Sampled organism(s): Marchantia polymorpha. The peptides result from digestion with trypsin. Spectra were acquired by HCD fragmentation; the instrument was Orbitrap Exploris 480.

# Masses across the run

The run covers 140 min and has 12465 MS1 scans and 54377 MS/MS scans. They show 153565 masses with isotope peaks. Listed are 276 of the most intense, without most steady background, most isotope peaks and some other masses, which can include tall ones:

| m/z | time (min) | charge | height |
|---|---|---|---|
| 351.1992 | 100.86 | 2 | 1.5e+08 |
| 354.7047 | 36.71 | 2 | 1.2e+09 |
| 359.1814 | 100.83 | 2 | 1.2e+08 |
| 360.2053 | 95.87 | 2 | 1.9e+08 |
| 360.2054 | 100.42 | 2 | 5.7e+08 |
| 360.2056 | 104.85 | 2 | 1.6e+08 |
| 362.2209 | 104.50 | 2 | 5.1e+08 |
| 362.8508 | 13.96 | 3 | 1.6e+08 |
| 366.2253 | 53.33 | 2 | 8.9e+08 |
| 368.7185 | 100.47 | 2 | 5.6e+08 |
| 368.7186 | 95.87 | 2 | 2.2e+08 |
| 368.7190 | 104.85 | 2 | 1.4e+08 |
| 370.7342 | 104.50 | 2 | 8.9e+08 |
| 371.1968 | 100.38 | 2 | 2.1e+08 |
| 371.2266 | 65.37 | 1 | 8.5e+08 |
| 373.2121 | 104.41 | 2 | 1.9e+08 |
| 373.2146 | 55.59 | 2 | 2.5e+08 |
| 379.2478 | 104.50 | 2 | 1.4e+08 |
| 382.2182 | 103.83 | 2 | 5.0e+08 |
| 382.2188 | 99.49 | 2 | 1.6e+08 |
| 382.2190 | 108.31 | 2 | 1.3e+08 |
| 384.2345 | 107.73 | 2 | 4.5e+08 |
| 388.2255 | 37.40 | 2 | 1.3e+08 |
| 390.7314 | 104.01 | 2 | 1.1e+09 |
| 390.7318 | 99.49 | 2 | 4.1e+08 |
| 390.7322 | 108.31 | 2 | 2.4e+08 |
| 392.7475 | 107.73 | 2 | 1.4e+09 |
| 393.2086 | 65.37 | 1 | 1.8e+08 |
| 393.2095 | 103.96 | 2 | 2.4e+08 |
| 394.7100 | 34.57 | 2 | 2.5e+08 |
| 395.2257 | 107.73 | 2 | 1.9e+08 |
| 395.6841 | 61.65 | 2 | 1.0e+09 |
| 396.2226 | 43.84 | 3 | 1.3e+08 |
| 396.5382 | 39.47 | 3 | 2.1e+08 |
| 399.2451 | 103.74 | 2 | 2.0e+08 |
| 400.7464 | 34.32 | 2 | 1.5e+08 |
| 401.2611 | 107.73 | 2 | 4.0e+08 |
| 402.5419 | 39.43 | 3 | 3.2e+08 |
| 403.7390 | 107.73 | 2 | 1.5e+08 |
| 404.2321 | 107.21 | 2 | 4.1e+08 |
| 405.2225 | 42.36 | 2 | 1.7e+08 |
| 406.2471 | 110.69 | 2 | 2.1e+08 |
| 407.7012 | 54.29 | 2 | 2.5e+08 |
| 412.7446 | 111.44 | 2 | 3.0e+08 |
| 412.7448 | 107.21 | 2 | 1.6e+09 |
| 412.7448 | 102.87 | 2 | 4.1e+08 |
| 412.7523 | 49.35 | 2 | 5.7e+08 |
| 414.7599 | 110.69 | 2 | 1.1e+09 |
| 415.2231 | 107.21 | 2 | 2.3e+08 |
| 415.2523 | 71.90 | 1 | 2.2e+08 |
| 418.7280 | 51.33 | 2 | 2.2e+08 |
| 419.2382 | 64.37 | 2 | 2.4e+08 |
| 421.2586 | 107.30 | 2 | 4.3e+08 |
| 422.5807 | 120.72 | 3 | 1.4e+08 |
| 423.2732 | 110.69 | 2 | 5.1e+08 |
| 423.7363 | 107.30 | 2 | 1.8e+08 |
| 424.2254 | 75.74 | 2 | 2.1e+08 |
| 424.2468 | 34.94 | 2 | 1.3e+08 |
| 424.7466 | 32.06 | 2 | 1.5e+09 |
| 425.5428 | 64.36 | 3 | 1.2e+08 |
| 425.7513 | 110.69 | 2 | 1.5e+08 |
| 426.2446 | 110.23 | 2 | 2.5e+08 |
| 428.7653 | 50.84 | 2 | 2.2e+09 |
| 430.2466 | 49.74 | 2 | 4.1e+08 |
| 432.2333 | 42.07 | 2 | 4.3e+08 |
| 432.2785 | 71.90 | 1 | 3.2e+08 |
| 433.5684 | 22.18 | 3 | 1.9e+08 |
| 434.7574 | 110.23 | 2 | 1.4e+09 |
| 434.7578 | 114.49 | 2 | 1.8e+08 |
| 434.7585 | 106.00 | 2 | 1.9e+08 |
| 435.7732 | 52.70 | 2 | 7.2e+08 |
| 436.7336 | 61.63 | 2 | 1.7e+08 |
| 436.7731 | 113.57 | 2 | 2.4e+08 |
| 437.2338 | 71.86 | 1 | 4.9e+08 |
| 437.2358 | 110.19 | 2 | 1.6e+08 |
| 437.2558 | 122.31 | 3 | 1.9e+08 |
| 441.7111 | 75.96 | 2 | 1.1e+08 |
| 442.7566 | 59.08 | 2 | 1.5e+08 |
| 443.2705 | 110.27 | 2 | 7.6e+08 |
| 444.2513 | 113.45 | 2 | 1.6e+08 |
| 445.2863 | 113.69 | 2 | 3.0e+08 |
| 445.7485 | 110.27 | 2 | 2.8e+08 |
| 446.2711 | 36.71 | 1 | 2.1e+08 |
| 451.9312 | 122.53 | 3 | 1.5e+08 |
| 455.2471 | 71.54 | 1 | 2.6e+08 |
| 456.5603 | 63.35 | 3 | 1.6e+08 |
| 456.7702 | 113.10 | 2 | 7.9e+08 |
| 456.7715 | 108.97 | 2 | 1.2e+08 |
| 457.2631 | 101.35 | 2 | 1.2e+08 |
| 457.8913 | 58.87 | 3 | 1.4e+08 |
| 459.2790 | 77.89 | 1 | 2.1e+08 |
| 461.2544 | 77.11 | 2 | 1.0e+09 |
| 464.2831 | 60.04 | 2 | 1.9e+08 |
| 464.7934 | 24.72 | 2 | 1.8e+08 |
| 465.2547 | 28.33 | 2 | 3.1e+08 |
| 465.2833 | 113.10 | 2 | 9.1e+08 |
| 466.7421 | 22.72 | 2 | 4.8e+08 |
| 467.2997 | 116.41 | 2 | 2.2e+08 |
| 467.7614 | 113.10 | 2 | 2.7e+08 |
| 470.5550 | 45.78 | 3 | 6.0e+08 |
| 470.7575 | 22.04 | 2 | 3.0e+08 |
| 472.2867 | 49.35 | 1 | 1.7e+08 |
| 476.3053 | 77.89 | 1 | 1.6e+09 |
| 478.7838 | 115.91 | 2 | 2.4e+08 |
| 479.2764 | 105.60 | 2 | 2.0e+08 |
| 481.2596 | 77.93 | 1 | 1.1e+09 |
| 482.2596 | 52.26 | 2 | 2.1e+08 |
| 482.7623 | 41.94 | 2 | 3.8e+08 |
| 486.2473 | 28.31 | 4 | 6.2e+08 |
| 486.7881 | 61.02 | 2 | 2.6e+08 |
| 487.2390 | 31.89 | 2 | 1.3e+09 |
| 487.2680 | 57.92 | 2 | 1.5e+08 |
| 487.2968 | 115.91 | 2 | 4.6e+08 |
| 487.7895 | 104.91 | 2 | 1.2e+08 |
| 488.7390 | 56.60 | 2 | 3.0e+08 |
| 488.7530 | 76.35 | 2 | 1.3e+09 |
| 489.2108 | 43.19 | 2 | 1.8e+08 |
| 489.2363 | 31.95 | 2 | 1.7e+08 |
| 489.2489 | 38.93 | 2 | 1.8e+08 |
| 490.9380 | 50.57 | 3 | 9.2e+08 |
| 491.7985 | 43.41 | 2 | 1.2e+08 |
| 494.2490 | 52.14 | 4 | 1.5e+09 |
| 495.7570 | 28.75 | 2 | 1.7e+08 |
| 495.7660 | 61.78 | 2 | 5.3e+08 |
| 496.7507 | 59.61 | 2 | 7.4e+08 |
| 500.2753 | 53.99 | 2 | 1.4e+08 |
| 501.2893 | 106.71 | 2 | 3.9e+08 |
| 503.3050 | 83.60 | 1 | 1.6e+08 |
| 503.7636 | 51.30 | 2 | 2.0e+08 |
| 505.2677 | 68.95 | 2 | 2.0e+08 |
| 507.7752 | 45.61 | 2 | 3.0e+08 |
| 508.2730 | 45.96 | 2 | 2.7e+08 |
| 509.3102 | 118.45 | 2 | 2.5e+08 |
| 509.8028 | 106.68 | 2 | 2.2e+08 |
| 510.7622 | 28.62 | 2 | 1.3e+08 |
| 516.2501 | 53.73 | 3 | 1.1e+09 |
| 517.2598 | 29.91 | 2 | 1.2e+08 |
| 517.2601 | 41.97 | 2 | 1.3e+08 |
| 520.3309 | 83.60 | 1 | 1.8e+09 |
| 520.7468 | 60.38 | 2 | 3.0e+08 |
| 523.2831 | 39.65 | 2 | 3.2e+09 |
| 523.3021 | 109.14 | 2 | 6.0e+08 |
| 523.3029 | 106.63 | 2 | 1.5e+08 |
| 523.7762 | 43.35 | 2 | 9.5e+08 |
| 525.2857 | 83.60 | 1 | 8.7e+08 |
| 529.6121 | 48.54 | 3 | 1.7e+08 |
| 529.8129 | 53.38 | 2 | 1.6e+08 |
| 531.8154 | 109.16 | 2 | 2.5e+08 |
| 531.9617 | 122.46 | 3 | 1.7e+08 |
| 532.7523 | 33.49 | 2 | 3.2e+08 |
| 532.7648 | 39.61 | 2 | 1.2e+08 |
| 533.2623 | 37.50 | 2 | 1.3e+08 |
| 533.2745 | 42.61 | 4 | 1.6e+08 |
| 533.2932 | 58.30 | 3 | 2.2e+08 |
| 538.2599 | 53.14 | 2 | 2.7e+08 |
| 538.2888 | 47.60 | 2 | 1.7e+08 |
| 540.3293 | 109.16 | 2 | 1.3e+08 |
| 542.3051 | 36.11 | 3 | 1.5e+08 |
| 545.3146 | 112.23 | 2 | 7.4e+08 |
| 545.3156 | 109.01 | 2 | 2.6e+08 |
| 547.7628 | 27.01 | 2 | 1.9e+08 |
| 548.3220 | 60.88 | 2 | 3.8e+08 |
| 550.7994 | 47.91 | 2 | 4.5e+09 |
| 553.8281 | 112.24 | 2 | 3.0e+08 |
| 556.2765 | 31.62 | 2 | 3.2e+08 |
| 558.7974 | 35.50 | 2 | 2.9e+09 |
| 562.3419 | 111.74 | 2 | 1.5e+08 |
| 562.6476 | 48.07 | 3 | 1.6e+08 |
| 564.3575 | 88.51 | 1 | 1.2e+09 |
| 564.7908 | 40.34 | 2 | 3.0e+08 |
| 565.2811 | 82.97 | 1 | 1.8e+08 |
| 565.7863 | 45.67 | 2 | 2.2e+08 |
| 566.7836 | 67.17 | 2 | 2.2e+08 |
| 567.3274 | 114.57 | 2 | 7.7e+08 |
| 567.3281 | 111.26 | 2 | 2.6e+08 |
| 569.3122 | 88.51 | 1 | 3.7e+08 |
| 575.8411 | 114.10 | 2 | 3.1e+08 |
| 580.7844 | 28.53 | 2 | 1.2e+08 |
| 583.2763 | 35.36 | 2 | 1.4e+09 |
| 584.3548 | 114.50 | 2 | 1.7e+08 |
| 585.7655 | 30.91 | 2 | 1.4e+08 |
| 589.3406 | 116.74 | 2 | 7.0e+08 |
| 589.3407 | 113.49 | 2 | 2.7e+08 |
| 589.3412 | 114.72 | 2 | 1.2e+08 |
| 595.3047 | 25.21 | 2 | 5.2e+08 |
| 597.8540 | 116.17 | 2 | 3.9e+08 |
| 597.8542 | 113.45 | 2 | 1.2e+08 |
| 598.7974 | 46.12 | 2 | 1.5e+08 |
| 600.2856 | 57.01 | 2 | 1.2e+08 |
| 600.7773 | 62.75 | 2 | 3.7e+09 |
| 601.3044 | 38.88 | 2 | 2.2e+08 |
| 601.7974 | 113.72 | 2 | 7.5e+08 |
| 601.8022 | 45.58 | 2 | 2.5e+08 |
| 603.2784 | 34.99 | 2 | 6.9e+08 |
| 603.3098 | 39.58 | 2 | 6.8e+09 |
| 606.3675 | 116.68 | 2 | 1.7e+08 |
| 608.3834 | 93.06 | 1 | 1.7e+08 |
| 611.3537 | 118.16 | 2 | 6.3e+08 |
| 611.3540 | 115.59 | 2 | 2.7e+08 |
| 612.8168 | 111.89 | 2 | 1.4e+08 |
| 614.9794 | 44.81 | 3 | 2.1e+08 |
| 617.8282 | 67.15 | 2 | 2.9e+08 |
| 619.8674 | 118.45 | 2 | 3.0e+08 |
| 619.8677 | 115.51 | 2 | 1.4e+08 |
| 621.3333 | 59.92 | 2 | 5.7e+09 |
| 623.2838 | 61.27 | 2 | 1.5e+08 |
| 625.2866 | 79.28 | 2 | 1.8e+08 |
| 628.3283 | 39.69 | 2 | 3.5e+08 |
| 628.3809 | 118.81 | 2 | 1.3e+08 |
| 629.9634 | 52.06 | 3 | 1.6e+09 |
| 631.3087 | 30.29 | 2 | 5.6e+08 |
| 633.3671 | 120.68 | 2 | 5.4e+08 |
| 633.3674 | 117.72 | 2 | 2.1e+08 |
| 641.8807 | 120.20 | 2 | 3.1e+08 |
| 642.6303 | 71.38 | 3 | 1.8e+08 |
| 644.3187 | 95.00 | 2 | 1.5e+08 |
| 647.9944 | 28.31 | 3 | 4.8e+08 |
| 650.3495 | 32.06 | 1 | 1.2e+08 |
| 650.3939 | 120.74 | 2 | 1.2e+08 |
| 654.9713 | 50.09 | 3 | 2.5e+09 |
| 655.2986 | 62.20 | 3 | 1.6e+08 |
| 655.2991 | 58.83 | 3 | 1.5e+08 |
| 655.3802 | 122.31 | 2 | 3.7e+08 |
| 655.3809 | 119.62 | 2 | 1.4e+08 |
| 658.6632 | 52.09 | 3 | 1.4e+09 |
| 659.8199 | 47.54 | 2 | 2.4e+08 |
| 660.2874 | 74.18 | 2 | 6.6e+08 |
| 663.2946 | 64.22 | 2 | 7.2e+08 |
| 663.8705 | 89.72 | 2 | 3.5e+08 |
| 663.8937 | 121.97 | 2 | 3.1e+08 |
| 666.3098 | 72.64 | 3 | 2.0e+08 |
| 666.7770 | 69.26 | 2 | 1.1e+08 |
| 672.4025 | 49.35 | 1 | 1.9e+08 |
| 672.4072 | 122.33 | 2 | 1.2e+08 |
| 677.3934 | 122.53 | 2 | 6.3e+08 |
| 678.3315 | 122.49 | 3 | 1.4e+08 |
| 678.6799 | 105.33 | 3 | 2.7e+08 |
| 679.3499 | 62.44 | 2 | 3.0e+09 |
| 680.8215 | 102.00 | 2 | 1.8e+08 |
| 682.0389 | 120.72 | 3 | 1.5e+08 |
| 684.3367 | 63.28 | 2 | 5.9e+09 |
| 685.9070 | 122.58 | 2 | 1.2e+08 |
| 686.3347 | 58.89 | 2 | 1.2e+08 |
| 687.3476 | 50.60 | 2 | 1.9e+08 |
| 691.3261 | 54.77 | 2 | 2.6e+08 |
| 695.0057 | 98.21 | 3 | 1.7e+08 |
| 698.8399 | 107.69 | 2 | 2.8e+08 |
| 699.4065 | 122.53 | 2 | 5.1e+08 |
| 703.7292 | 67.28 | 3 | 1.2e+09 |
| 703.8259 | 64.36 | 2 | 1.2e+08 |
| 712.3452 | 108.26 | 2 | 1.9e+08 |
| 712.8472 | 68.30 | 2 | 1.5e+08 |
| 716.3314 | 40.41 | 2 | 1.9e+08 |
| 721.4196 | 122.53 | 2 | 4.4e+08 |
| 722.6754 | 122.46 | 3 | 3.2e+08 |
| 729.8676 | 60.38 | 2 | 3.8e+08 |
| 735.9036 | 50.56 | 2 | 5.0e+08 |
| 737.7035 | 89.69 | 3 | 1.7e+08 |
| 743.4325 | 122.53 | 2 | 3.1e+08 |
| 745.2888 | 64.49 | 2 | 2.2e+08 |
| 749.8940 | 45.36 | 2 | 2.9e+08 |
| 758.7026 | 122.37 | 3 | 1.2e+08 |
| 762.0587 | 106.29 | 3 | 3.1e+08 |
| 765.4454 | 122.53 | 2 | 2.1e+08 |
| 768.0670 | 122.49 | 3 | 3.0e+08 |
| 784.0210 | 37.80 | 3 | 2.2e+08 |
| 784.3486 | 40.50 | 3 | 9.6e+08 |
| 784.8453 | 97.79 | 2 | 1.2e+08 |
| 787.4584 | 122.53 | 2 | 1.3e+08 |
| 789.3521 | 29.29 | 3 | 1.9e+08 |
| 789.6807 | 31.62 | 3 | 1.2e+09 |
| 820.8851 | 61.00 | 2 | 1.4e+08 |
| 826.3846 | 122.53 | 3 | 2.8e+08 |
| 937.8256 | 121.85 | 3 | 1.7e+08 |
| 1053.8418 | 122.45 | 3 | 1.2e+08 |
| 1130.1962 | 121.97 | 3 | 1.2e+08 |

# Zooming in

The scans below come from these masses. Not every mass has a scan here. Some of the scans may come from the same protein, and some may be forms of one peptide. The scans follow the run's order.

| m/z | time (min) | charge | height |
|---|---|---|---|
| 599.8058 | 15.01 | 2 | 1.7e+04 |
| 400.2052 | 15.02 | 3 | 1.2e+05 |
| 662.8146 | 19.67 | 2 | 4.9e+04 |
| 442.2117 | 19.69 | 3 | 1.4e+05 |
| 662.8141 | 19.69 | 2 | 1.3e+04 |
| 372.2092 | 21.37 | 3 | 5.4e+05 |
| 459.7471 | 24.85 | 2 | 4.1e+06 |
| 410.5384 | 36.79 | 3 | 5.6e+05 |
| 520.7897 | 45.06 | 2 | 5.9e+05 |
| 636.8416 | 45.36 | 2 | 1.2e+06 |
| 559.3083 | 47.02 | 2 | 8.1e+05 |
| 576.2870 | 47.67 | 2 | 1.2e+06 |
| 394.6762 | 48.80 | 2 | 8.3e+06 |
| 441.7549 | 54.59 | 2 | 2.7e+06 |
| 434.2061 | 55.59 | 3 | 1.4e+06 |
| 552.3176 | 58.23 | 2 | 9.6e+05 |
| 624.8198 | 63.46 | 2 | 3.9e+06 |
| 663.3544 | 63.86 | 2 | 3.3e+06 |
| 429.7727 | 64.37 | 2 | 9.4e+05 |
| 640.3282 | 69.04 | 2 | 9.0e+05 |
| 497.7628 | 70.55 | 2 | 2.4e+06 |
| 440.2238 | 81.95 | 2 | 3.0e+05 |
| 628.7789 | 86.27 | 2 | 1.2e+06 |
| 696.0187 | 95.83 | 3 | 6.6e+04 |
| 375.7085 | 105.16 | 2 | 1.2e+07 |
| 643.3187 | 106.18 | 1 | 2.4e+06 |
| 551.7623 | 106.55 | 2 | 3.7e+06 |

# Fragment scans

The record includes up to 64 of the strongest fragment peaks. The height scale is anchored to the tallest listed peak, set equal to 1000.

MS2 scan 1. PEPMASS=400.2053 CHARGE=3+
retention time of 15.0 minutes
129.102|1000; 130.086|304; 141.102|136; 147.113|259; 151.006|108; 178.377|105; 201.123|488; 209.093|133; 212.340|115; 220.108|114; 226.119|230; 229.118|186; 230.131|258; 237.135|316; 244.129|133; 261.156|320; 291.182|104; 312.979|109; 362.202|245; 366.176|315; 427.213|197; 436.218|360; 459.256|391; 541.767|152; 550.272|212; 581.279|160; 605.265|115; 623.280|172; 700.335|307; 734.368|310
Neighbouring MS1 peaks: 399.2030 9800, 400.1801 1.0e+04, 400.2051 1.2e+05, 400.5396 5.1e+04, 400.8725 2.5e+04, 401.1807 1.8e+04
Peptide: VEVHSSTPTNK
Reliability: 0.99
Source protein: Elongator complex protein 1 (AXG93_909s1120, A0A176VFX7)
Identified fragments:
129.102	y(1)-H2O
130.086	y(1)-NH3
147.113	y(1)
201.123	a(2)
229.118	b(2)
230.131	y(4)^2+
237.135	internal VH
244.129	y(2)-NH3
261.156	y(2)
362.202	y(3)
366.176	internal EVH
427.213	y(8)-H2O^2+
436.218	y(8)^2+
459.256	y(4)
550.272	y(10)^2+
734.368	y(7)

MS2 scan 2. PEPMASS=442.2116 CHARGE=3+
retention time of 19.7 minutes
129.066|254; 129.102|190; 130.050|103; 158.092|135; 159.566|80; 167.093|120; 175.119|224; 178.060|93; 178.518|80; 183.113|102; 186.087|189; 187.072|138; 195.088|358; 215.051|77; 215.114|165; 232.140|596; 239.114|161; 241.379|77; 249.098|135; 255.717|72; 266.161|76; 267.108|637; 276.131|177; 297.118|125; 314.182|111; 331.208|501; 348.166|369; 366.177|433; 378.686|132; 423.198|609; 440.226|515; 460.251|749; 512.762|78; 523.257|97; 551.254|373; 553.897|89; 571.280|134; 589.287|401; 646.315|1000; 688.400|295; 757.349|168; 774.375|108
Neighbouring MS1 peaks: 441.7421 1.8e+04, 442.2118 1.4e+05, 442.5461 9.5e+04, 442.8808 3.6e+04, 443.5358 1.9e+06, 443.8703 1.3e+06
Peptide: HEVGQQGEEVGR
Reliability: 0.99
Source protein: Uncharacterized protein (AXG93_1356s1070, A0A176WSV8)
Identified fragments:
158.092	y(1)-NH3
175.119	y(1)
186.087	internal GQ
187.072	internal GE
215.114	y(2)-NH3
232.140	y(2)
239.114	a(2)
249.098	b(2)-H2O
267.108	b(2)
276.131	b(5)^2+
314.182	y(3)-NH3
331.208	y(3)
348.166	b(3)-H2O
366.177	b(3)
378.686	y(7)-H2O^2+
423.198	b(4)
460.251	y(4)
551.254	b(5)
571.280	y(5)-H2O
589.287	y(5)
646.315	y(6)
757.349	y(7)-NH3
774.375	y(7)

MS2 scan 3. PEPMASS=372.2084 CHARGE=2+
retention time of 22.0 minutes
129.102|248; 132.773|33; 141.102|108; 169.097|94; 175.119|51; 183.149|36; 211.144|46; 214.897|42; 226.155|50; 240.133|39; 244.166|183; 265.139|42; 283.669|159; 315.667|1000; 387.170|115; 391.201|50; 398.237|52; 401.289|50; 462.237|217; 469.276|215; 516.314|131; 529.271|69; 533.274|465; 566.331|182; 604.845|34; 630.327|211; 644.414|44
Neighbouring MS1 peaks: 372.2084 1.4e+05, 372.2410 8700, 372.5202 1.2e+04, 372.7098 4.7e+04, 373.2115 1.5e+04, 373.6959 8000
Peptide: LPAAM(ox)PK
Reliability: 0.99
Source protein: Citrate synthase (AXG93_4776s1100, A0A176VS79)
Identified fragments:
129.102	y(1)-H2O
141.102	internal PA-CO
169.097	internal PA
183.149	a(2)
211.144	b(2)
226.155	y(2)-H2O
240.133	internal PAA
244.166	y(2)
283.669	y(6)-CH4SO^2+
315.667	y(6)^2+
387.170	internal PAAM(ox)
391.201	y(3)
398.237	y(4)-CH4SO
462.237	y(4)
469.276	y(5)-CH4SO
533.274	y(5)
566.331	y(6)-CH4SO
630.327	y(6)

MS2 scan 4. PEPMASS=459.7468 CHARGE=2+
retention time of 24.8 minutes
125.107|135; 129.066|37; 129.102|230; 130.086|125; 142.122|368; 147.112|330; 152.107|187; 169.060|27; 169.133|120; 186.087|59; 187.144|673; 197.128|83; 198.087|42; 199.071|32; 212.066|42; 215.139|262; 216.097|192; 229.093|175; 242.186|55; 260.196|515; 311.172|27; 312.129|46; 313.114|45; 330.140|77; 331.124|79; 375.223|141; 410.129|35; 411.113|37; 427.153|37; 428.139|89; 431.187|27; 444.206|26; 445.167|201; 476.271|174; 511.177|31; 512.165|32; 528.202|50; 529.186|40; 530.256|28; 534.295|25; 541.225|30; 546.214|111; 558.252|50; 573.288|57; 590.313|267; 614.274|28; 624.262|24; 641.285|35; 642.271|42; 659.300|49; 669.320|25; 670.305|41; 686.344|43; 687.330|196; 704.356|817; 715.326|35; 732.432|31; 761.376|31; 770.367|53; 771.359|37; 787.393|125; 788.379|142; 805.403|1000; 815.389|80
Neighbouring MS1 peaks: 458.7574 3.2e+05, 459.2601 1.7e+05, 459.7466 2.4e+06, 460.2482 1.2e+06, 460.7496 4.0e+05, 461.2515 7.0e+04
Peptide: LTNNTDLK
Reliability: 0.99
Source protein: Citrate synthase (AXG93_4776s1100, A0A176VS79)
Identified fragments:
129.102	y(1)-H2O
130.086	y(1)-NH3
147.112	y(1)
187.144	a(2)
197.128	b(2)-H2O
198.087	internal TN-H2O
215.139	b(2)
216.097	internal TN
229.093	internal NN
242.186	y(2)-H2O
260.196	y(2)
311.172	b(3)-H2O
312.129	internal TNN-H2O
313.114	internal NTD-H2O
330.140	internal TNN
331.124	internal NTD
375.223	y(3)
431.187	internal TNNT
444.206	internal NTDL
445.167	internal NNTD
476.271	y(4)
573.288	y(5)-NH3
590.313	y(5)
641.285	b(6)-H2O
642.271	b(6)-NH3
659.300	b(6)
686.344	y(6)-H2O
687.330	y(6)-NH3
704.356	y(6)
787.393	y(7)-H2O
788.379	y(7)-NH3
805.403	y(7)

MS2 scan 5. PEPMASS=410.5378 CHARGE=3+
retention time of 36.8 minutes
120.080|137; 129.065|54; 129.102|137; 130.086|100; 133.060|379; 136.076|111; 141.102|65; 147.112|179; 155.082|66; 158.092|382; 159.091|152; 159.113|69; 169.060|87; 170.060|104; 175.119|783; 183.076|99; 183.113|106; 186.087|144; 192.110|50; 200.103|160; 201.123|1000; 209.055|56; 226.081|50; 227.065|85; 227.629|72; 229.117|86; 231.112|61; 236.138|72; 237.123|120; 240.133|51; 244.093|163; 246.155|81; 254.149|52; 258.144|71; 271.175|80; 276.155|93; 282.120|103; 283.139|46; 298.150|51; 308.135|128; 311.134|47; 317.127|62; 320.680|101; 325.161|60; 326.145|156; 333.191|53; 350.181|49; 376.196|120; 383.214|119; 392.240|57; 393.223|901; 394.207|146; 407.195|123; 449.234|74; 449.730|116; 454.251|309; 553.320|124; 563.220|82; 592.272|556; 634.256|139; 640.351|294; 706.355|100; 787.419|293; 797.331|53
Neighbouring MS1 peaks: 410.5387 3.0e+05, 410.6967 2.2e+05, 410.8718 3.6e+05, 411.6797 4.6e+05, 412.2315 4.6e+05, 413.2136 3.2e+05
Peptide: DQAQFSVAHAR
Reliability: 0.99
Source protein: Uncharacterized protein (AXG93_4368s2230, A0A176VZE9)
Identified fragments:
120.080	immonium F
158.092	y(1)-NH3
175.119	y(1)
192.110	y(3)^2+
226.081	b(2)-H2O
227.065	b(2)-NH3
227.629	y(4)^2+
240.133	internal SVA-H2O
244.093	b(2)
246.155	y(2)
258.144	internal SVA
320.680	y(6)^2+
383.214	y(3)
449.234	y(8)-H2O^2+
449.730	y(8)-NH3^2+
454.251	y(4)
553.320	y(5)
640.351	y(6)
787.419	y(7)

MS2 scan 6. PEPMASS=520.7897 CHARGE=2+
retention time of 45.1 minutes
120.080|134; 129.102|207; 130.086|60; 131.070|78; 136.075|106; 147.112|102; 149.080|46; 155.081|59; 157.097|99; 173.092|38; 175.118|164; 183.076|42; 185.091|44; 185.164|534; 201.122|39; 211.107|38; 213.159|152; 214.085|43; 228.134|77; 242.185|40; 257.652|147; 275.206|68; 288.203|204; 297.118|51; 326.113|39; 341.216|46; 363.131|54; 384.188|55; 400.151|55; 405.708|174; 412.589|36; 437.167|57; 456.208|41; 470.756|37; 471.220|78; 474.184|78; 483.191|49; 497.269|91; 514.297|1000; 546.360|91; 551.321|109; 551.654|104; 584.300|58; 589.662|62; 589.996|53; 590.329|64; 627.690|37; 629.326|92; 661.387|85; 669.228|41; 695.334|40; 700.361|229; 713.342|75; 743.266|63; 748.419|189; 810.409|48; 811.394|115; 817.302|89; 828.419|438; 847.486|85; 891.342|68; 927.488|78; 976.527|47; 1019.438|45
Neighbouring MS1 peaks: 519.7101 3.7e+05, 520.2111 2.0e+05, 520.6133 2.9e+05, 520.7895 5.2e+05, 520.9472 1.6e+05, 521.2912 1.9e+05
Peptide: IVQADPELR
Reliability: 0.99
Source protein: Disease resistance R13L4/SHOC-2-like LRR domain-containing protein (AXG93_4332s1140, A0A176W2D5)
Identified fragments:
175.118	y(1)
185.164	a(2)
213.159	b(2)
228.134	internal VQ
257.652	y(4)^2+
288.203	y(2)
341.216	b(3)
405.708	y(7)-H2O^2+
497.269	y(4)-NH3
514.297	y(4)
629.326	y(5)
700.361	y(6)
810.409	y(7)-H2O
811.394	y(7)-NH3
828.419	y(7)
927.488	y(8)

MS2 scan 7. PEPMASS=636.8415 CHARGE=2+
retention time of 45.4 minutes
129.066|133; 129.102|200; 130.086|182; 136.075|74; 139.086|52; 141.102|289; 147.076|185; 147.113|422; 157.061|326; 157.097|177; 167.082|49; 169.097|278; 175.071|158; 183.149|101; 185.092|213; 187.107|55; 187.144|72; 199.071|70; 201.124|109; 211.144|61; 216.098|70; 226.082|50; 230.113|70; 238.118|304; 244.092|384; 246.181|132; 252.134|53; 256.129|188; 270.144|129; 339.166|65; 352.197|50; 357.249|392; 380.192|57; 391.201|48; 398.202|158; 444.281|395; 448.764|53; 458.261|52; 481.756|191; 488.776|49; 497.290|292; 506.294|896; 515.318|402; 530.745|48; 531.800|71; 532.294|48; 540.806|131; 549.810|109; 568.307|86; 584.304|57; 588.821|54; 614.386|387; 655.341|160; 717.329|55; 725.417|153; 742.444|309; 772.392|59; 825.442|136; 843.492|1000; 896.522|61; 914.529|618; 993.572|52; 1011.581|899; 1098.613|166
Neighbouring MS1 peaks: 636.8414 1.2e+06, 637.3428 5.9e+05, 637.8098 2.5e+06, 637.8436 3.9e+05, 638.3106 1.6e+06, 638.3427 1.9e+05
Peptide: SSSPATQVASPIK
Reliability: 0.99
Source protein: Disease resistance R13L4/SHOC-2-like LRR domain-containing protein (AXG93_4332s1140, A0A176W2D5)
Identified fragments:
129.102	y(1)-H2O
130.086	y(1)-NH3
141.102	internal PA-CO
147.076	a(2)
147.113	y(1)
157.061	b(2)-H2O
157.097	internal SP-CO
167.082	internal SP-H2O
169.097	internal PA
175.071	b(2)
183.149	internal PI-CO
185.092	internal SP
211.144	internal PI
230.113	internal TQ
238.118	internal SPA-H2O
244.092	b(3)-H2O
252.134	internal PAT-H2O
256.129	internal SPA
270.144	internal PAT
357.249	y(3)
398.202	internal PATQ
444.281	y(4)
448.764	y(9)-H2O^2+
497.290	y(10)-H2O^2+
506.294	y(10)^2+
515.318	y(5)
540.806	y(11)-H2O^2+
549.810	y(11)^2+
568.307	internal PATQVA
614.386	y(6)
725.417	y(7)-NH3
742.444	y(7)
843.492	y(8)
896.522	y(9)-H2O
914.529	y(9)
993.572	y(10)-H2O
1011.581	y(10)
1098.613	y(11)

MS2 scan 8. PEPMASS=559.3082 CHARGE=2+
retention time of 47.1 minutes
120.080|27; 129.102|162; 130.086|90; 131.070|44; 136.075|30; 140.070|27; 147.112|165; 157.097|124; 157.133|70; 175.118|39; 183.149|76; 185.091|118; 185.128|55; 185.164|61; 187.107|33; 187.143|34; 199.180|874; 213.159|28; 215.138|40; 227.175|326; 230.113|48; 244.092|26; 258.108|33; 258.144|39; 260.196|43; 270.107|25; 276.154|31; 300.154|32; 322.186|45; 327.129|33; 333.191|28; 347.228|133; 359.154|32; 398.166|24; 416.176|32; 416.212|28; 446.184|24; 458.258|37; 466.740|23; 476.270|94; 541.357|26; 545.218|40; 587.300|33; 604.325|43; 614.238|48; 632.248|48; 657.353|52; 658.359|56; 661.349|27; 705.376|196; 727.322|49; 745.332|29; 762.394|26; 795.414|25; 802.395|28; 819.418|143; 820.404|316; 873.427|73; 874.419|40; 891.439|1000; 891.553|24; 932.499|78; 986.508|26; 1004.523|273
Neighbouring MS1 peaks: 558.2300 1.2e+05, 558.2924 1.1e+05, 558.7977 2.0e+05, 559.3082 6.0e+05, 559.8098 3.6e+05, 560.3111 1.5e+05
Peptide: ILADTQESLK
Reliability: 0.99
Source protein: NB-ARC domain-containing protein (Mp_3g09220, A0AAF6AYZ0)
Identified fragments:
129.102	y(1)-H2O
130.086	y(1)-NH3
147.112	y(1)
157.133	internal LA-CO
185.128	internal LA
199.180	a(2)
227.175	b(2)
230.113	internal TQ
258.108	internal QE
260.196	y(2)
300.154	internal LAD
347.228	y(3)
359.154	internal TQE
416.176	internal ADTQ
446.184	internal TQES
458.258	y(4)-H2O
476.270	y(4)
587.300	y(5)-NH3
604.325	y(5)
705.376	y(6)
802.395	y(7)-H2O
820.404	y(7)
873.427	y(8)-H2O
874.419	y(8)-NH3
891.439	y(8)
986.508	y(9)-H2O
1004.523	y(9)

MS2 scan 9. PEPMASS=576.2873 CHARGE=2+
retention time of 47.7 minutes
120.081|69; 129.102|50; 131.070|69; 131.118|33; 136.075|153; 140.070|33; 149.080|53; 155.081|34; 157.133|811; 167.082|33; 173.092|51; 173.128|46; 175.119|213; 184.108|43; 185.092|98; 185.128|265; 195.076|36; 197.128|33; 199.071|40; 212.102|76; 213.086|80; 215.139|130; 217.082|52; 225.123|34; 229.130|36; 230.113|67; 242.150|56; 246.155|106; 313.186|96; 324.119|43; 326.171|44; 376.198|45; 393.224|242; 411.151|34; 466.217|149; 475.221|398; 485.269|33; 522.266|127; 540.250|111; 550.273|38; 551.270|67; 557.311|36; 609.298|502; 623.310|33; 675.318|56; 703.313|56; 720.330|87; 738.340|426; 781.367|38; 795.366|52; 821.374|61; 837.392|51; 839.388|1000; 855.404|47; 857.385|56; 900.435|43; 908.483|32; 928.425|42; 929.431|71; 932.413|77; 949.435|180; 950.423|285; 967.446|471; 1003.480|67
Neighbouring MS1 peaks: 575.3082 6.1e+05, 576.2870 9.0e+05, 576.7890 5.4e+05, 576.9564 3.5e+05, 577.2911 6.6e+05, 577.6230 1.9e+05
Peptide: ALQTESEFAR
Reliability: 0.99
Source protein: Citrate synthase (AXG93_4776s1100, A0A176VS79)
Identified fragments:
120.081	immonium F
157.133	a(2)
175.119	y(1)
185.128	b(2)
199.071	internal ES-H2O
212.102	internal QT-H2O
217.082	internal ES
229.130	y(2)-NH3
230.113	internal QT
242.150	internal LQ
246.155	y(2)
313.186	b(3)
376.198	y(3)-NH3
393.224	y(3)
475.221	y(8)-H2O^2+
522.266	y(4)
609.298	y(5)
720.330	y(6)-H2O
738.340	y(6)
821.374	y(7)-H2O
839.388	y(7)
949.435	y(8)-H2O
950.423	y(8)-NH3
967.446	y(8)

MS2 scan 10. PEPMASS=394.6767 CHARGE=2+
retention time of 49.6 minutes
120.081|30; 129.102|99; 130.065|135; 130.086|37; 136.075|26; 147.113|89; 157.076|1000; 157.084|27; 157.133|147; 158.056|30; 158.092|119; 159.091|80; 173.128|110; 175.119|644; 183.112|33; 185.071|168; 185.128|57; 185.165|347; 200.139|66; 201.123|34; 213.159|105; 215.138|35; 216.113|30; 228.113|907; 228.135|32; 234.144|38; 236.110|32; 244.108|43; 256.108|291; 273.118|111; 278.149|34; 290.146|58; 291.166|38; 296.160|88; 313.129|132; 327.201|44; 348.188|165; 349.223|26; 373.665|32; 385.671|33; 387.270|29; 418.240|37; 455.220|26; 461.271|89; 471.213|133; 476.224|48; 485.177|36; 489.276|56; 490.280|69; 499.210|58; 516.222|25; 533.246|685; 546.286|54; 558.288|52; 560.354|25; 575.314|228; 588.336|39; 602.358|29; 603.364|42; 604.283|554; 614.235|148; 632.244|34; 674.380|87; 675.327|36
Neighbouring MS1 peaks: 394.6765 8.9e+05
Peptide: unknown

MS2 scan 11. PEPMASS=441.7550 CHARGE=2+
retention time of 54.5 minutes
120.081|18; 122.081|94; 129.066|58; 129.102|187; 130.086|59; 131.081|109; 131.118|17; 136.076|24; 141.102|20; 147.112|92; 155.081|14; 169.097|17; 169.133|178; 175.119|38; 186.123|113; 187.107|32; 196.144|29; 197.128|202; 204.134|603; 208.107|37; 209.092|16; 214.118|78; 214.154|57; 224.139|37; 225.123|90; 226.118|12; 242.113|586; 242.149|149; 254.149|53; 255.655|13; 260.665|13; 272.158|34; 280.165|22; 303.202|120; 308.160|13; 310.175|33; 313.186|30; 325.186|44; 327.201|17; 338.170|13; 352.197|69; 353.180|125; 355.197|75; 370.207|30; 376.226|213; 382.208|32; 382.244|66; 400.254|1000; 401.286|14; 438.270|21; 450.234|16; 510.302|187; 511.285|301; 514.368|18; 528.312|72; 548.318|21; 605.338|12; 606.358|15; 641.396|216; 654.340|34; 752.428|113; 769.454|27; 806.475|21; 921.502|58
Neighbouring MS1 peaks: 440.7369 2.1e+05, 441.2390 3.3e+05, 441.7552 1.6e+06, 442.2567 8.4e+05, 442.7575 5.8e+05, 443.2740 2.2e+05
Peptide: (ac)-AQLQPVGK
Reliability: 0.99
Source protein: Coatomer subunit gamma (AXG93_2839s1150, A0A176VDS9)
Identified fragments:
129.102	y(1)-H2O
130.086	y(1)-NH3
147.112	y(1)
169.133	internal PV-CO
186.123	y(2)-H2O
187.107	y(2)-NH3
197.128	internal PV
204.134	y(2)
214.118	a(2)
214.154	internal QL-CO
226.118	internal QP
242.113	b(2)
242.149	internal QL
254.149	internal PVG
303.202	y(3)
325.186	internal QPV
327.201	a(3)
338.170	b(3)-NH3
355.197	b(3)
370.207	internal QLQ
382.208	internal QPVG
382.244	y(4)-H2O
400.254	y(4)
438.270	internal LQPV
511.285	y(5)-NH3
528.312	y(5)
641.396	y(6)
752.428	y(7)-NH3
769.454	y(7)

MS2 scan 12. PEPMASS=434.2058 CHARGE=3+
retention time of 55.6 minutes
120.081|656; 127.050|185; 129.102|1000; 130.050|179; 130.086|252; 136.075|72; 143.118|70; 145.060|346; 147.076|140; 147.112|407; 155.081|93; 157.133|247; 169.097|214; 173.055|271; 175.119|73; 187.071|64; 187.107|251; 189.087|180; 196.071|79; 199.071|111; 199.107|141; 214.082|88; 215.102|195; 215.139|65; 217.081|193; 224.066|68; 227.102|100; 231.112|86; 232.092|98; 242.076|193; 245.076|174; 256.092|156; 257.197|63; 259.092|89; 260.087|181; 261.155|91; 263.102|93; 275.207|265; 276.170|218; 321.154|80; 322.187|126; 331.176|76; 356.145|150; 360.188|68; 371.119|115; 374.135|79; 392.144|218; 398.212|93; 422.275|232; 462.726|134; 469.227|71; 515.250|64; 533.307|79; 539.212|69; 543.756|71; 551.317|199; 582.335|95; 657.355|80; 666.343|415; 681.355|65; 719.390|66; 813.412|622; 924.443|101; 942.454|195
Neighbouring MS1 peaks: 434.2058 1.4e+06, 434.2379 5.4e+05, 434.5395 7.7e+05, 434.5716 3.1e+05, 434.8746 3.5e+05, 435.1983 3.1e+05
Peptide: (ac)-GATSEFYNELK
Reliability: 0.85
Source protein: 3-deoxy-8-phosphooctulonate synthase (Mp_3g22790, A0AAF6B3Q5)
Identified fragments:
120.081	immonium F
129.102	y(1)-H2O
130.086	y(1)-NH3
136.075	immonium Y
147.112	y(1)
462.726	y(7)-H2O^2+
515.250	y(8)^2+
666.343	y(5)
813.412	y(6)
924.443	y(7)-H2O
942.454	y(7)

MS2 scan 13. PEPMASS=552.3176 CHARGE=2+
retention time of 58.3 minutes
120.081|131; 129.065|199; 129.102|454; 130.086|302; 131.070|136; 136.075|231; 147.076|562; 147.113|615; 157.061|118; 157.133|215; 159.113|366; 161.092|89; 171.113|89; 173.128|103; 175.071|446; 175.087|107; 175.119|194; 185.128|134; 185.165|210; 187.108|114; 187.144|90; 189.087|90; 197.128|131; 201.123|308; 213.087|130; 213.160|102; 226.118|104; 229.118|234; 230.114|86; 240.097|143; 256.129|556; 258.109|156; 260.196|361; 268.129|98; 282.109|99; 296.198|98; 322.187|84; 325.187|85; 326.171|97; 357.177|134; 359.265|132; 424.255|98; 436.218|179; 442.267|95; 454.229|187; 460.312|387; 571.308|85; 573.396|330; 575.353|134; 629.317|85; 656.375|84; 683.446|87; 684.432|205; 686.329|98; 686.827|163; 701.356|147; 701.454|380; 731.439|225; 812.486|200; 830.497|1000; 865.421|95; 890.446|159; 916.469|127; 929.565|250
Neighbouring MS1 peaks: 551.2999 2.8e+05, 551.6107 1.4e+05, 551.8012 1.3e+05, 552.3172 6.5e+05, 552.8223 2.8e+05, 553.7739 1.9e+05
Peptide: SSVEQITVIK
Reliability: 0.99
Source protein: Disease resistance R13L4/SHOC-2-like LRR domain-containing protein (AXG93_4332s1140, A0A176W2D5)
Identified fragments:
129.102	y(1)-H2O
130.086	y(1)-NH3
147.076	a(2)
147.113	y(1)
157.061	b(2)-H2O
159.113	internal SV-CO
173.128	internal TV-CO
175.071	b(2)
185.165	internal VI-CO
187.108	internal SV
201.123	internal TV
213.160	internal VI
229.118	internal VE
230.114	internal EQ-CO
240.097	internal EQ-H2O
256.129	b(3)-H2O
258.109	internal EQ
260.196	y(2)
357.177	internal VEQ
359.265	y(3)
442.267	internal QITV
460.312	y(4)
573.396	y(5)
683.446	y(6)-H2O
684.432	y(6)-NH3
701.454	y(6)
812.486	y(7)-H2O
830.497	y(7)
929.565	y(8)

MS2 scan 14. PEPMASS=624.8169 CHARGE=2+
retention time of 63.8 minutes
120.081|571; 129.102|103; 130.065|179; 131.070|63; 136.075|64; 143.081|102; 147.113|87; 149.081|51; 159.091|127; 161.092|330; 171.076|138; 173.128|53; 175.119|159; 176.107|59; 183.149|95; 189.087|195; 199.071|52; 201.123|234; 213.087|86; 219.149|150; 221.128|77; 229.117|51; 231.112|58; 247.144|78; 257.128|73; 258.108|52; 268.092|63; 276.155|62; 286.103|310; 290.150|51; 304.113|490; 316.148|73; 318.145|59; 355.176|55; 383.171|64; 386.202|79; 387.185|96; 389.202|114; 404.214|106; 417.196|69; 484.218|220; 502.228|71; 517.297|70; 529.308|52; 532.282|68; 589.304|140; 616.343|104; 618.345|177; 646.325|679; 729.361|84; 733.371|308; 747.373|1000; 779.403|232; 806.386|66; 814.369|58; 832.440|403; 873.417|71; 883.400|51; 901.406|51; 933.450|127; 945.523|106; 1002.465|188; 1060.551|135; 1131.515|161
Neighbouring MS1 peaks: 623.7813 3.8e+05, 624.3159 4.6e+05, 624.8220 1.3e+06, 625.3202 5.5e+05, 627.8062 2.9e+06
Peptide: TSDIVDTLQEK
Reliability: 0.99
Source protein: ATP-dependent 6-phosphofructokinase (PFK, A0A176VE92)
Identified fragments:
129.102	y(1)-H2O
147.113	y(1)
161.092	a(2)
171.076	b(2)-H2O
189.087	b(2)
276.155	y(2)
286.103	b(3)-H2O
304.113	b(3)
316.148	internal SDI
386.202	y(3)-H2O
387.185	y(3)-NH3
389.202	a(4)
404.214	y(3)
417.196	b(4)
517.297	y(4)
618.345	y(5)
733.371	y(6)
832.440	y(7)
945.523	y(8)
1060.551	y(9)

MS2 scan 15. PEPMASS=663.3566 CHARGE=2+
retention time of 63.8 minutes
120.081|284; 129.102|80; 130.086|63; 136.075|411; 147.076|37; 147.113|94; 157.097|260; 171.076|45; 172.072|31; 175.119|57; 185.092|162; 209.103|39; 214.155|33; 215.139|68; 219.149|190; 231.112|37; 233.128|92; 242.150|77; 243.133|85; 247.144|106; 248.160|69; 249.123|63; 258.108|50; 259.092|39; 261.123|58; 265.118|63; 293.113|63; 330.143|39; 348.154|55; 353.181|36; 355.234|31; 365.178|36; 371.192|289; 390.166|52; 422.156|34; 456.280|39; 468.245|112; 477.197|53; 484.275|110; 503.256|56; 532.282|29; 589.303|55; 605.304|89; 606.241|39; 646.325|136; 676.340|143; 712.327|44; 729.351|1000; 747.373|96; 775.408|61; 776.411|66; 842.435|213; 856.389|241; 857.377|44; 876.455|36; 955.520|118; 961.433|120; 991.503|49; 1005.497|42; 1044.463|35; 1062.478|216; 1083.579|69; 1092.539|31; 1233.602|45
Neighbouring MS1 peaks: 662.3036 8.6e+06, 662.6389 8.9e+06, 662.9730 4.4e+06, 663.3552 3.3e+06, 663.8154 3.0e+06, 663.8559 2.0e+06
Peptide: LEQLIPEEQAR
Reliability: 0.99
Source protein: Citrate synthase (AXG93_4776s1100, A0A176VS79)
Identified fragments:
175.119	y(1)
215.139	a(2)
243.133	b(2)
353.181	b(3)-H2O
355.234	internal QLI
365.178	y(6)^2+
371.192	b(3)
456.280	a(4)
484.275	b(4)
503.256	y(4)
712.327	y(6)-NH3
729.351	y(6)
842.435	y(7)
955.520	y(8)
1083.579	y(9)
Probably mixed in: SPYEEFGGGANTVAHGYTK (3+, m/z 662.31): y(1) 147.113, b(2) 185.092, y(2) 248.160, b(3) 348.154, y(4) 468.245, b(4) 477.197, y(5) 605.304, b(5) 606.241, y(6) 676.340, y(7) 775.408, y(8) 876.455

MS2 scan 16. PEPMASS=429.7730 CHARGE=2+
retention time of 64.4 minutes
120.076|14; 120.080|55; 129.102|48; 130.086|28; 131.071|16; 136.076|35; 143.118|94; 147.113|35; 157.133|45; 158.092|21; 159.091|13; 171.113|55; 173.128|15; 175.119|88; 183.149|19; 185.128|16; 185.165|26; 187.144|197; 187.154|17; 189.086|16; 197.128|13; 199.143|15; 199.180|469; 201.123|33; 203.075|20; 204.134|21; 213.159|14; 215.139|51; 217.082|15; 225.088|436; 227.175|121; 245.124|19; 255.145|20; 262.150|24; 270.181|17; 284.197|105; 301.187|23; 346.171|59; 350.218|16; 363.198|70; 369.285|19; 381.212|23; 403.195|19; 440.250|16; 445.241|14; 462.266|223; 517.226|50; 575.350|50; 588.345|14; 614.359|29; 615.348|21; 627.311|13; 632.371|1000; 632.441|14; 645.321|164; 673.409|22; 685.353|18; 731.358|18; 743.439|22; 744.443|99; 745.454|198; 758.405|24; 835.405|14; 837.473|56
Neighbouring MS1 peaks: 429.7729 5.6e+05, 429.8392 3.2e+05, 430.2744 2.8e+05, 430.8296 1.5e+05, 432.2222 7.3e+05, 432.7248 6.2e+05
Peptide: LLGIVTSR
Reliability: 0.99
Source protein: Inosine-5'-monophosphate dehydrogenase (AXG93_4201s1090, A0A176WAX8)
Identified fragments:
143.118	internal LG-CO
158.092	y(1)-NH3
171.113	internal LG
173.128	internal VT-CO
175.119	y(1)
185.165	internal IV-CO
189.086	internal TS
199.180	a(2)
201.123	internal VT
213.159	internal IV
227.175	b(2)
245.124	y(2)-NH3
262.150	y(2)
270.181	internal GIV
284.197	b(3)
346.171	y(3)-NH3
363.198	y(3)
445.241	y(4)-NH3
462.266	y(4)
575.350	y(5)
614.359	y(6)-H2O
615.348	y(6)-NH3
632.371	y(6)
745.454	y(7)

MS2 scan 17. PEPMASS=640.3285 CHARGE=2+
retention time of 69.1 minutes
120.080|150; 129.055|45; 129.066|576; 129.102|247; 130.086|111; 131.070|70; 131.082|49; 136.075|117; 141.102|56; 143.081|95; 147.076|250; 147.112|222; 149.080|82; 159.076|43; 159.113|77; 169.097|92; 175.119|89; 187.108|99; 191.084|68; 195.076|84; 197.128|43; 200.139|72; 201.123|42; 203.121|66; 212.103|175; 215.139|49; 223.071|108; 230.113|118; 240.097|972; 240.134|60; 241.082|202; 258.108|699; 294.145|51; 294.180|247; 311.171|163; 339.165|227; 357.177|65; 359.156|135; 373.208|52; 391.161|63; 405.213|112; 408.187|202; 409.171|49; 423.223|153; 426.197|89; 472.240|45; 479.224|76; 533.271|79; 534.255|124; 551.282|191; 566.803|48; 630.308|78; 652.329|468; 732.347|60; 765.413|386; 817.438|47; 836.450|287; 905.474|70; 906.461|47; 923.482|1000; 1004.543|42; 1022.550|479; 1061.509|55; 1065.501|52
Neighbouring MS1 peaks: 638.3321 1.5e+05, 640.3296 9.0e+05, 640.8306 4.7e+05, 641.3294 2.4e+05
Peptide: EQVSALTQEFK
Reliability: 0.99
Source protein: Citrate synthase (AXG93_4776s1100, A0A176VS79)
Identified fragments:
120.080	immonium F
129.102	y(1)-H2O
130.086	y(1)-NH3
131.082	internal SA-CO
147.112	y(1)
159.076	internal SA
159.113	internal VS-CO
169.097	internal VS-H2O
187.108	internal VS
197.128	internal LT-H2O
215.139	internal LT
230.113	a(2)
240.097	b(2)-H2O
241.082	b(2)-NH3
258.108	b(2)
294.180	y(2)
339.165	b(3)-H2O
357.177	b(3)
359.156	internal TQE
373.208	internal SALT
405.213	y(3)-H2O
423.223	y(3)
426.197	b(4)-H2O
472.240	internal LTQE
533.271	y(4)-H2O
534.255	y(4)-NH3
551.282	y(4)
566.803	y(10)-H2O^2+
652.329	y(5)
765.413	y(6)
836.450	y(7)
905.474	y(8)-H2O
906.461	y(8)-NH3
923.482	y(8)
1004.543	y(9)-H2O
1022.550	y(9)

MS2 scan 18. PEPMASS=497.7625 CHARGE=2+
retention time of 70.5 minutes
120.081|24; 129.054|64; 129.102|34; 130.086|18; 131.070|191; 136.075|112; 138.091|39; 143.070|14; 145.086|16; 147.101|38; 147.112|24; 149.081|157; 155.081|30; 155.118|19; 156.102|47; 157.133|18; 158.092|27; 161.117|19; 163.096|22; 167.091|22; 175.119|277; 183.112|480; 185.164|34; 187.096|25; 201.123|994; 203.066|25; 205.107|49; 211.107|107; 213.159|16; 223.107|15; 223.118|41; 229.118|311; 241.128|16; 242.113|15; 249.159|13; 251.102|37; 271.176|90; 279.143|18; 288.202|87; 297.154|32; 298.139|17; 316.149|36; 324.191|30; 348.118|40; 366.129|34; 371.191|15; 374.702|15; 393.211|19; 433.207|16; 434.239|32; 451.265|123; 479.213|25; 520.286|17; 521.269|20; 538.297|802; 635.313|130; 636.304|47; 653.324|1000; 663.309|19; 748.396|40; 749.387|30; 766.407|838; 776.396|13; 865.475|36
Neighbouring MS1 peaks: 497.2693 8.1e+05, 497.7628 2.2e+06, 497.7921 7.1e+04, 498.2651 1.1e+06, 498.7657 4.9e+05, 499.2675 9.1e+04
Peptide: EVLDSYLR
Reliability: 0.99
Source protein: Geranylgeranyl diphosphate reductase, chloroplastic (Mp_4g20130, A0AAF6BBV5)
Identified fragments:
136.075	immonium Y
158.092	y(1)-NH3
175.119	y(1)
185.164	internal VL-CO
201.123	a(2)
203.066	internal DS
211.107	b(2)-H2O
213.159	internal VL
223.107	internal SY-CO
229.118	b(2)
251.102	internal SY
271.176	y(2)-NH3
288.202	y(2)
298.139	internal LDS-H2O
316.149	internal LDS
324.191	b(3)-H2O
348.118	internal DSY-H2O
366.129	internal DSY
374.702	y(6)-H2O^2+
434.239	y(3)-NH3
451.265	y(3)
479.213	internal LDSY
520.286	y(4)-H2O
521.269	y(4)-NH3
538.297	y(4)
635.313	y(5)-H2O
653.324	y(5)
748.396	y(6)-H2O
749.387	y(6)-NH3
766.407	y(6)
865.475	y(7)

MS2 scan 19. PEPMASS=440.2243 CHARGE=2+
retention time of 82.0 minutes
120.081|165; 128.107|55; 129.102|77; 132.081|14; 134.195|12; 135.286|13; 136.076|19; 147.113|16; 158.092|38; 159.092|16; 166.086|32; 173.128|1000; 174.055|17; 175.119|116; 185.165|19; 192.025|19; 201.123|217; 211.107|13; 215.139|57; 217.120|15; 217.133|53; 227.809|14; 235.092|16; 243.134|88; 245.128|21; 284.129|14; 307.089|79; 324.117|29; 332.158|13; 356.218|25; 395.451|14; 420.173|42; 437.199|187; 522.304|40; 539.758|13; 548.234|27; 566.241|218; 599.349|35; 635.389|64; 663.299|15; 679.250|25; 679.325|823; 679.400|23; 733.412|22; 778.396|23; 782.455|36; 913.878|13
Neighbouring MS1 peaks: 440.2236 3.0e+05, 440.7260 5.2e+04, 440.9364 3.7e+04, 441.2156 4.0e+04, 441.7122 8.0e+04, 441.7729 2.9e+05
Peptide: unknown

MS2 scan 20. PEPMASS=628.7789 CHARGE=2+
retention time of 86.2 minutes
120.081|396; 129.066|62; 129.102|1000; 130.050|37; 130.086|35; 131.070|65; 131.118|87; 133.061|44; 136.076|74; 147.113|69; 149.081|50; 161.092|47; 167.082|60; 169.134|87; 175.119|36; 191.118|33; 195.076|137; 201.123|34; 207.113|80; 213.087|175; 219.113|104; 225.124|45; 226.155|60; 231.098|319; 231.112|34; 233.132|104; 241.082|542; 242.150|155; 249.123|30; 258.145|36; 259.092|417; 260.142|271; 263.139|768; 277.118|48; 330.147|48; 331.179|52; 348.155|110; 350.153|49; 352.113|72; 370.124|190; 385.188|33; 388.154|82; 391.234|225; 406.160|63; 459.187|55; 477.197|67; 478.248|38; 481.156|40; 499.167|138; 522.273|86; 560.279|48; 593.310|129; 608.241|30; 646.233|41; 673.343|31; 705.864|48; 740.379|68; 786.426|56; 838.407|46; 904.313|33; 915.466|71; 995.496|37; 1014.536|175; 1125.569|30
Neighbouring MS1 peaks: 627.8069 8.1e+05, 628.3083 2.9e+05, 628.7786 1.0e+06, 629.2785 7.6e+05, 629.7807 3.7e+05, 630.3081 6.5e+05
Peptide: EEEEFAMKPF
Reliability: 0.99
Source protein: 30S ribosomal protein S3, chloroplastic (AXG93_2930s1060, A0A176VRR6)
Identified fragments:
120.081	immonium F
191.118	internal FA-CO
219.113	internal FA
226.155	internal KP
231.098	a(2)
241.082	b(2)-H2O
249.123	internal EF-CO
259.092	b(2)
260.142	internal MK
263.139	y(2)
277.118	internal EF
330.147	internal EFA-H2O
331.179	internal AMK
348.155	internal EFA
350.153	internal FAM
370.124	b(3)-H2O
391.234	y(3)
406.160	internal EEF
477.197	internal EEFA
478.248	internal FAMK
499.167	b(4)-H2O
522.273	y(4)
593.310	y(5)
646.233	b(5)-H2O
740.379	y(6)

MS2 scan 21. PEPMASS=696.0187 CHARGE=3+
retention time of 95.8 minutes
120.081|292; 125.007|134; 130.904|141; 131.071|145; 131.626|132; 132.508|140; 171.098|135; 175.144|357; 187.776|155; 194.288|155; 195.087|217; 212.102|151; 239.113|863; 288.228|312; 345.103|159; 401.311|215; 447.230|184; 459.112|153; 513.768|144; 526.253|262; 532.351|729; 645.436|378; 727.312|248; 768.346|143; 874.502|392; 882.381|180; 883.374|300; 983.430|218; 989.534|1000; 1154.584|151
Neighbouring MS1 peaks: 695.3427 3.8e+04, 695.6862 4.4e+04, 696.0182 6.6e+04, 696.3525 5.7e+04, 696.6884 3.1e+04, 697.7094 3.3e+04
Peptide: not identified

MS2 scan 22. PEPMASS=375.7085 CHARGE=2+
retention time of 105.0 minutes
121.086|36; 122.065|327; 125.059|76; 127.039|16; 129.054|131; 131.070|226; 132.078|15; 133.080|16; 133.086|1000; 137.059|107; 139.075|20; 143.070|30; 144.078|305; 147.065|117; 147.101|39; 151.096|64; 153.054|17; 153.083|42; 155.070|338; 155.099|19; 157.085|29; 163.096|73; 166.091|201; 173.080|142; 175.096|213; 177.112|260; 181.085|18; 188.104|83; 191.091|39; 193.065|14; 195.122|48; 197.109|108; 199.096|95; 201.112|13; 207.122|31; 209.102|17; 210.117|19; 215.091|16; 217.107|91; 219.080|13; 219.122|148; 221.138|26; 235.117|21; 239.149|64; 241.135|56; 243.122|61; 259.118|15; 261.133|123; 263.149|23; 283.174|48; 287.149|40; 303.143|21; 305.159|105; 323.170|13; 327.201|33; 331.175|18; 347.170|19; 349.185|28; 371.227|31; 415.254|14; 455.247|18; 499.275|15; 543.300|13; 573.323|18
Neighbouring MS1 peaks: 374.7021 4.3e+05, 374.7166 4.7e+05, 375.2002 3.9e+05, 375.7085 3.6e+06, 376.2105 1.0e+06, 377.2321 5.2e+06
Peptide: unknown

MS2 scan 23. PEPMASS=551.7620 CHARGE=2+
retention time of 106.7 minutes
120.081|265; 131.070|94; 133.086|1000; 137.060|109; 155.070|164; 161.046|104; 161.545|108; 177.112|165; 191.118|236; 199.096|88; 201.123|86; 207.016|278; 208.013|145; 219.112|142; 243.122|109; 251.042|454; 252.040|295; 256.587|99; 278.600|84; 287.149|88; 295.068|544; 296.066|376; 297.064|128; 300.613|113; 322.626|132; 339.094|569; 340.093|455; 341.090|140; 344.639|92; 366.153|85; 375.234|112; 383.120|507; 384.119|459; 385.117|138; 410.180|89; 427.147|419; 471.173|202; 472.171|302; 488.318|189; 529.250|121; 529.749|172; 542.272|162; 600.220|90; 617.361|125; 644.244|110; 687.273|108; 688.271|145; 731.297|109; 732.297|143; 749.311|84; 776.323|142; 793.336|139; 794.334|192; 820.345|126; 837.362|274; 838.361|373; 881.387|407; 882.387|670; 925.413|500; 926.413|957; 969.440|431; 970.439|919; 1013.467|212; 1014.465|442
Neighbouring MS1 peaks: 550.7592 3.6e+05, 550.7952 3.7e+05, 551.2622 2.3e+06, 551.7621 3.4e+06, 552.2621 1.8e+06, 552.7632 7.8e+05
Peptide: unknown

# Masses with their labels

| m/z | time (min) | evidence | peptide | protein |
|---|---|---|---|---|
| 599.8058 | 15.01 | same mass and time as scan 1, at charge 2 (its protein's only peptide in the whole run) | VEVHSSTPTNK | Elongator complex protein 1 (A0A176VFX7) (rests on one peptide) |
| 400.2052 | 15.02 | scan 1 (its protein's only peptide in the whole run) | VEVHSSTPTNK | Elongator complex protein 1 (A0A176VFX7) (rests on one peptide) |
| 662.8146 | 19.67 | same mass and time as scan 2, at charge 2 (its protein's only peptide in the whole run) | HEVGQQGEEVGR | Uncharacterized protein (A0A176WSV8) (rests on one peptide) |
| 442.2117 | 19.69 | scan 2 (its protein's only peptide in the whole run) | HEVGQQGEEVGR | Uncharacterized protein (A0A176WSV8) (rests on one peptide) |
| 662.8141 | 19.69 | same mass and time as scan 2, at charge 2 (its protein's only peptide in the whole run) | HEVGQQGEEVGR | Uncharacterized protein (A0A176WSV8) (rests on one peptide) |
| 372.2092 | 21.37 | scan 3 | LPAAM(ox)PK | Citrate synthase (A0A176VS79) |
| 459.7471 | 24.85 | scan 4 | LTNNTDLK | Citrate synthase (A0A176VS79) |
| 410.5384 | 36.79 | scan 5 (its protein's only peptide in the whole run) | DQAQFSVAHAR | Uncharacterized protein (A0A176VZE9) (rests on one peptide) |
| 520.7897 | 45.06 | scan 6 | IVQADPELR | Disease resistance R13L4/SHOC-2-like LRR domain-containing protein (A0A176W2D5) |
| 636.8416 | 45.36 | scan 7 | SSSPATQVASPIK | Disease resistance R13L4/SHOC-2-like LRR domain-containing protein (A0A176W2D5) |
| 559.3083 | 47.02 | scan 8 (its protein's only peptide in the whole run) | ILADTQESLK | NB-ARC domain-containing protein (A0AAF6AYZ0) (rests on one peptide) |
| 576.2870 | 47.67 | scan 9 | ALQTESEFAR | Citrate synthase (A0A176VS79) |
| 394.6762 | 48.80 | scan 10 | unknown | - |
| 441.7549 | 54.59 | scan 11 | (ac)-AQLQPVGK | Coatomer subunit gamma (A0A176VDS9) |
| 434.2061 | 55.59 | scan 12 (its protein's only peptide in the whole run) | (ac)-GATSEFYNELK | 3-deoxy-8-phosphooctulonate synthase (A0AAF6B3Q5) (rests on one peptide) |
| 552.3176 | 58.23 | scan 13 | SSVEQITVIK | Disease resistance R13L4/SHOC-2-like LRR domain-containing protein (A0A176W2D5) |
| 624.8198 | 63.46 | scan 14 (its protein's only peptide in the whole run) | TSDIVDTLQEK | PFK (rests on one peptide) |
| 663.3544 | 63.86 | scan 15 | LEQLIPEEQAR | Citrate synthase (A0A176VS79) |
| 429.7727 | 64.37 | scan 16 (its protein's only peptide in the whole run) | LLGIVTSR | Inosine-5'-monophosphate dehydrogenase (A0A176WAX8) (rests on one peptide) |
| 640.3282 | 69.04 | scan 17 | EQVSALTQEFK | Citrate synthase (A0A176VS79) |
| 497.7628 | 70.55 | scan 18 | EVLDSYLR | Geranylgeranyl diphosphate reductase, chloroplastic (A0AAF6BBV5) |
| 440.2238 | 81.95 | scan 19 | unknown | - |
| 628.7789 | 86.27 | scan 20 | EEEEFAMKPF | 30S ribosomal protein S3, chloroplastic (A0A176VRR6) |
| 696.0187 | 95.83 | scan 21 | unknown | - |
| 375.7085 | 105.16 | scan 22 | unknown | - |
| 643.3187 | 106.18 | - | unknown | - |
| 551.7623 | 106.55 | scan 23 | unknown | - |

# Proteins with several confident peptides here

- Scans 3, 4, 9, 15 and 17: 5 peptides of Citrate synthase (AXG93_4776s1100, A0A176VS79). These scans cover residues 25-32, 35-45, 103-109, 130-140 and 172-181 of its 468 residues.
- Scans 6, 7 and 13: 3 peptides of Disease resistance R13L4/SHOC-2-like LRR domain-containing protein (AXG93_4332s1140, A0A176W2D5). These scans cover residues 102-114, 738-746 and 1162-1171 of its 1205 residues.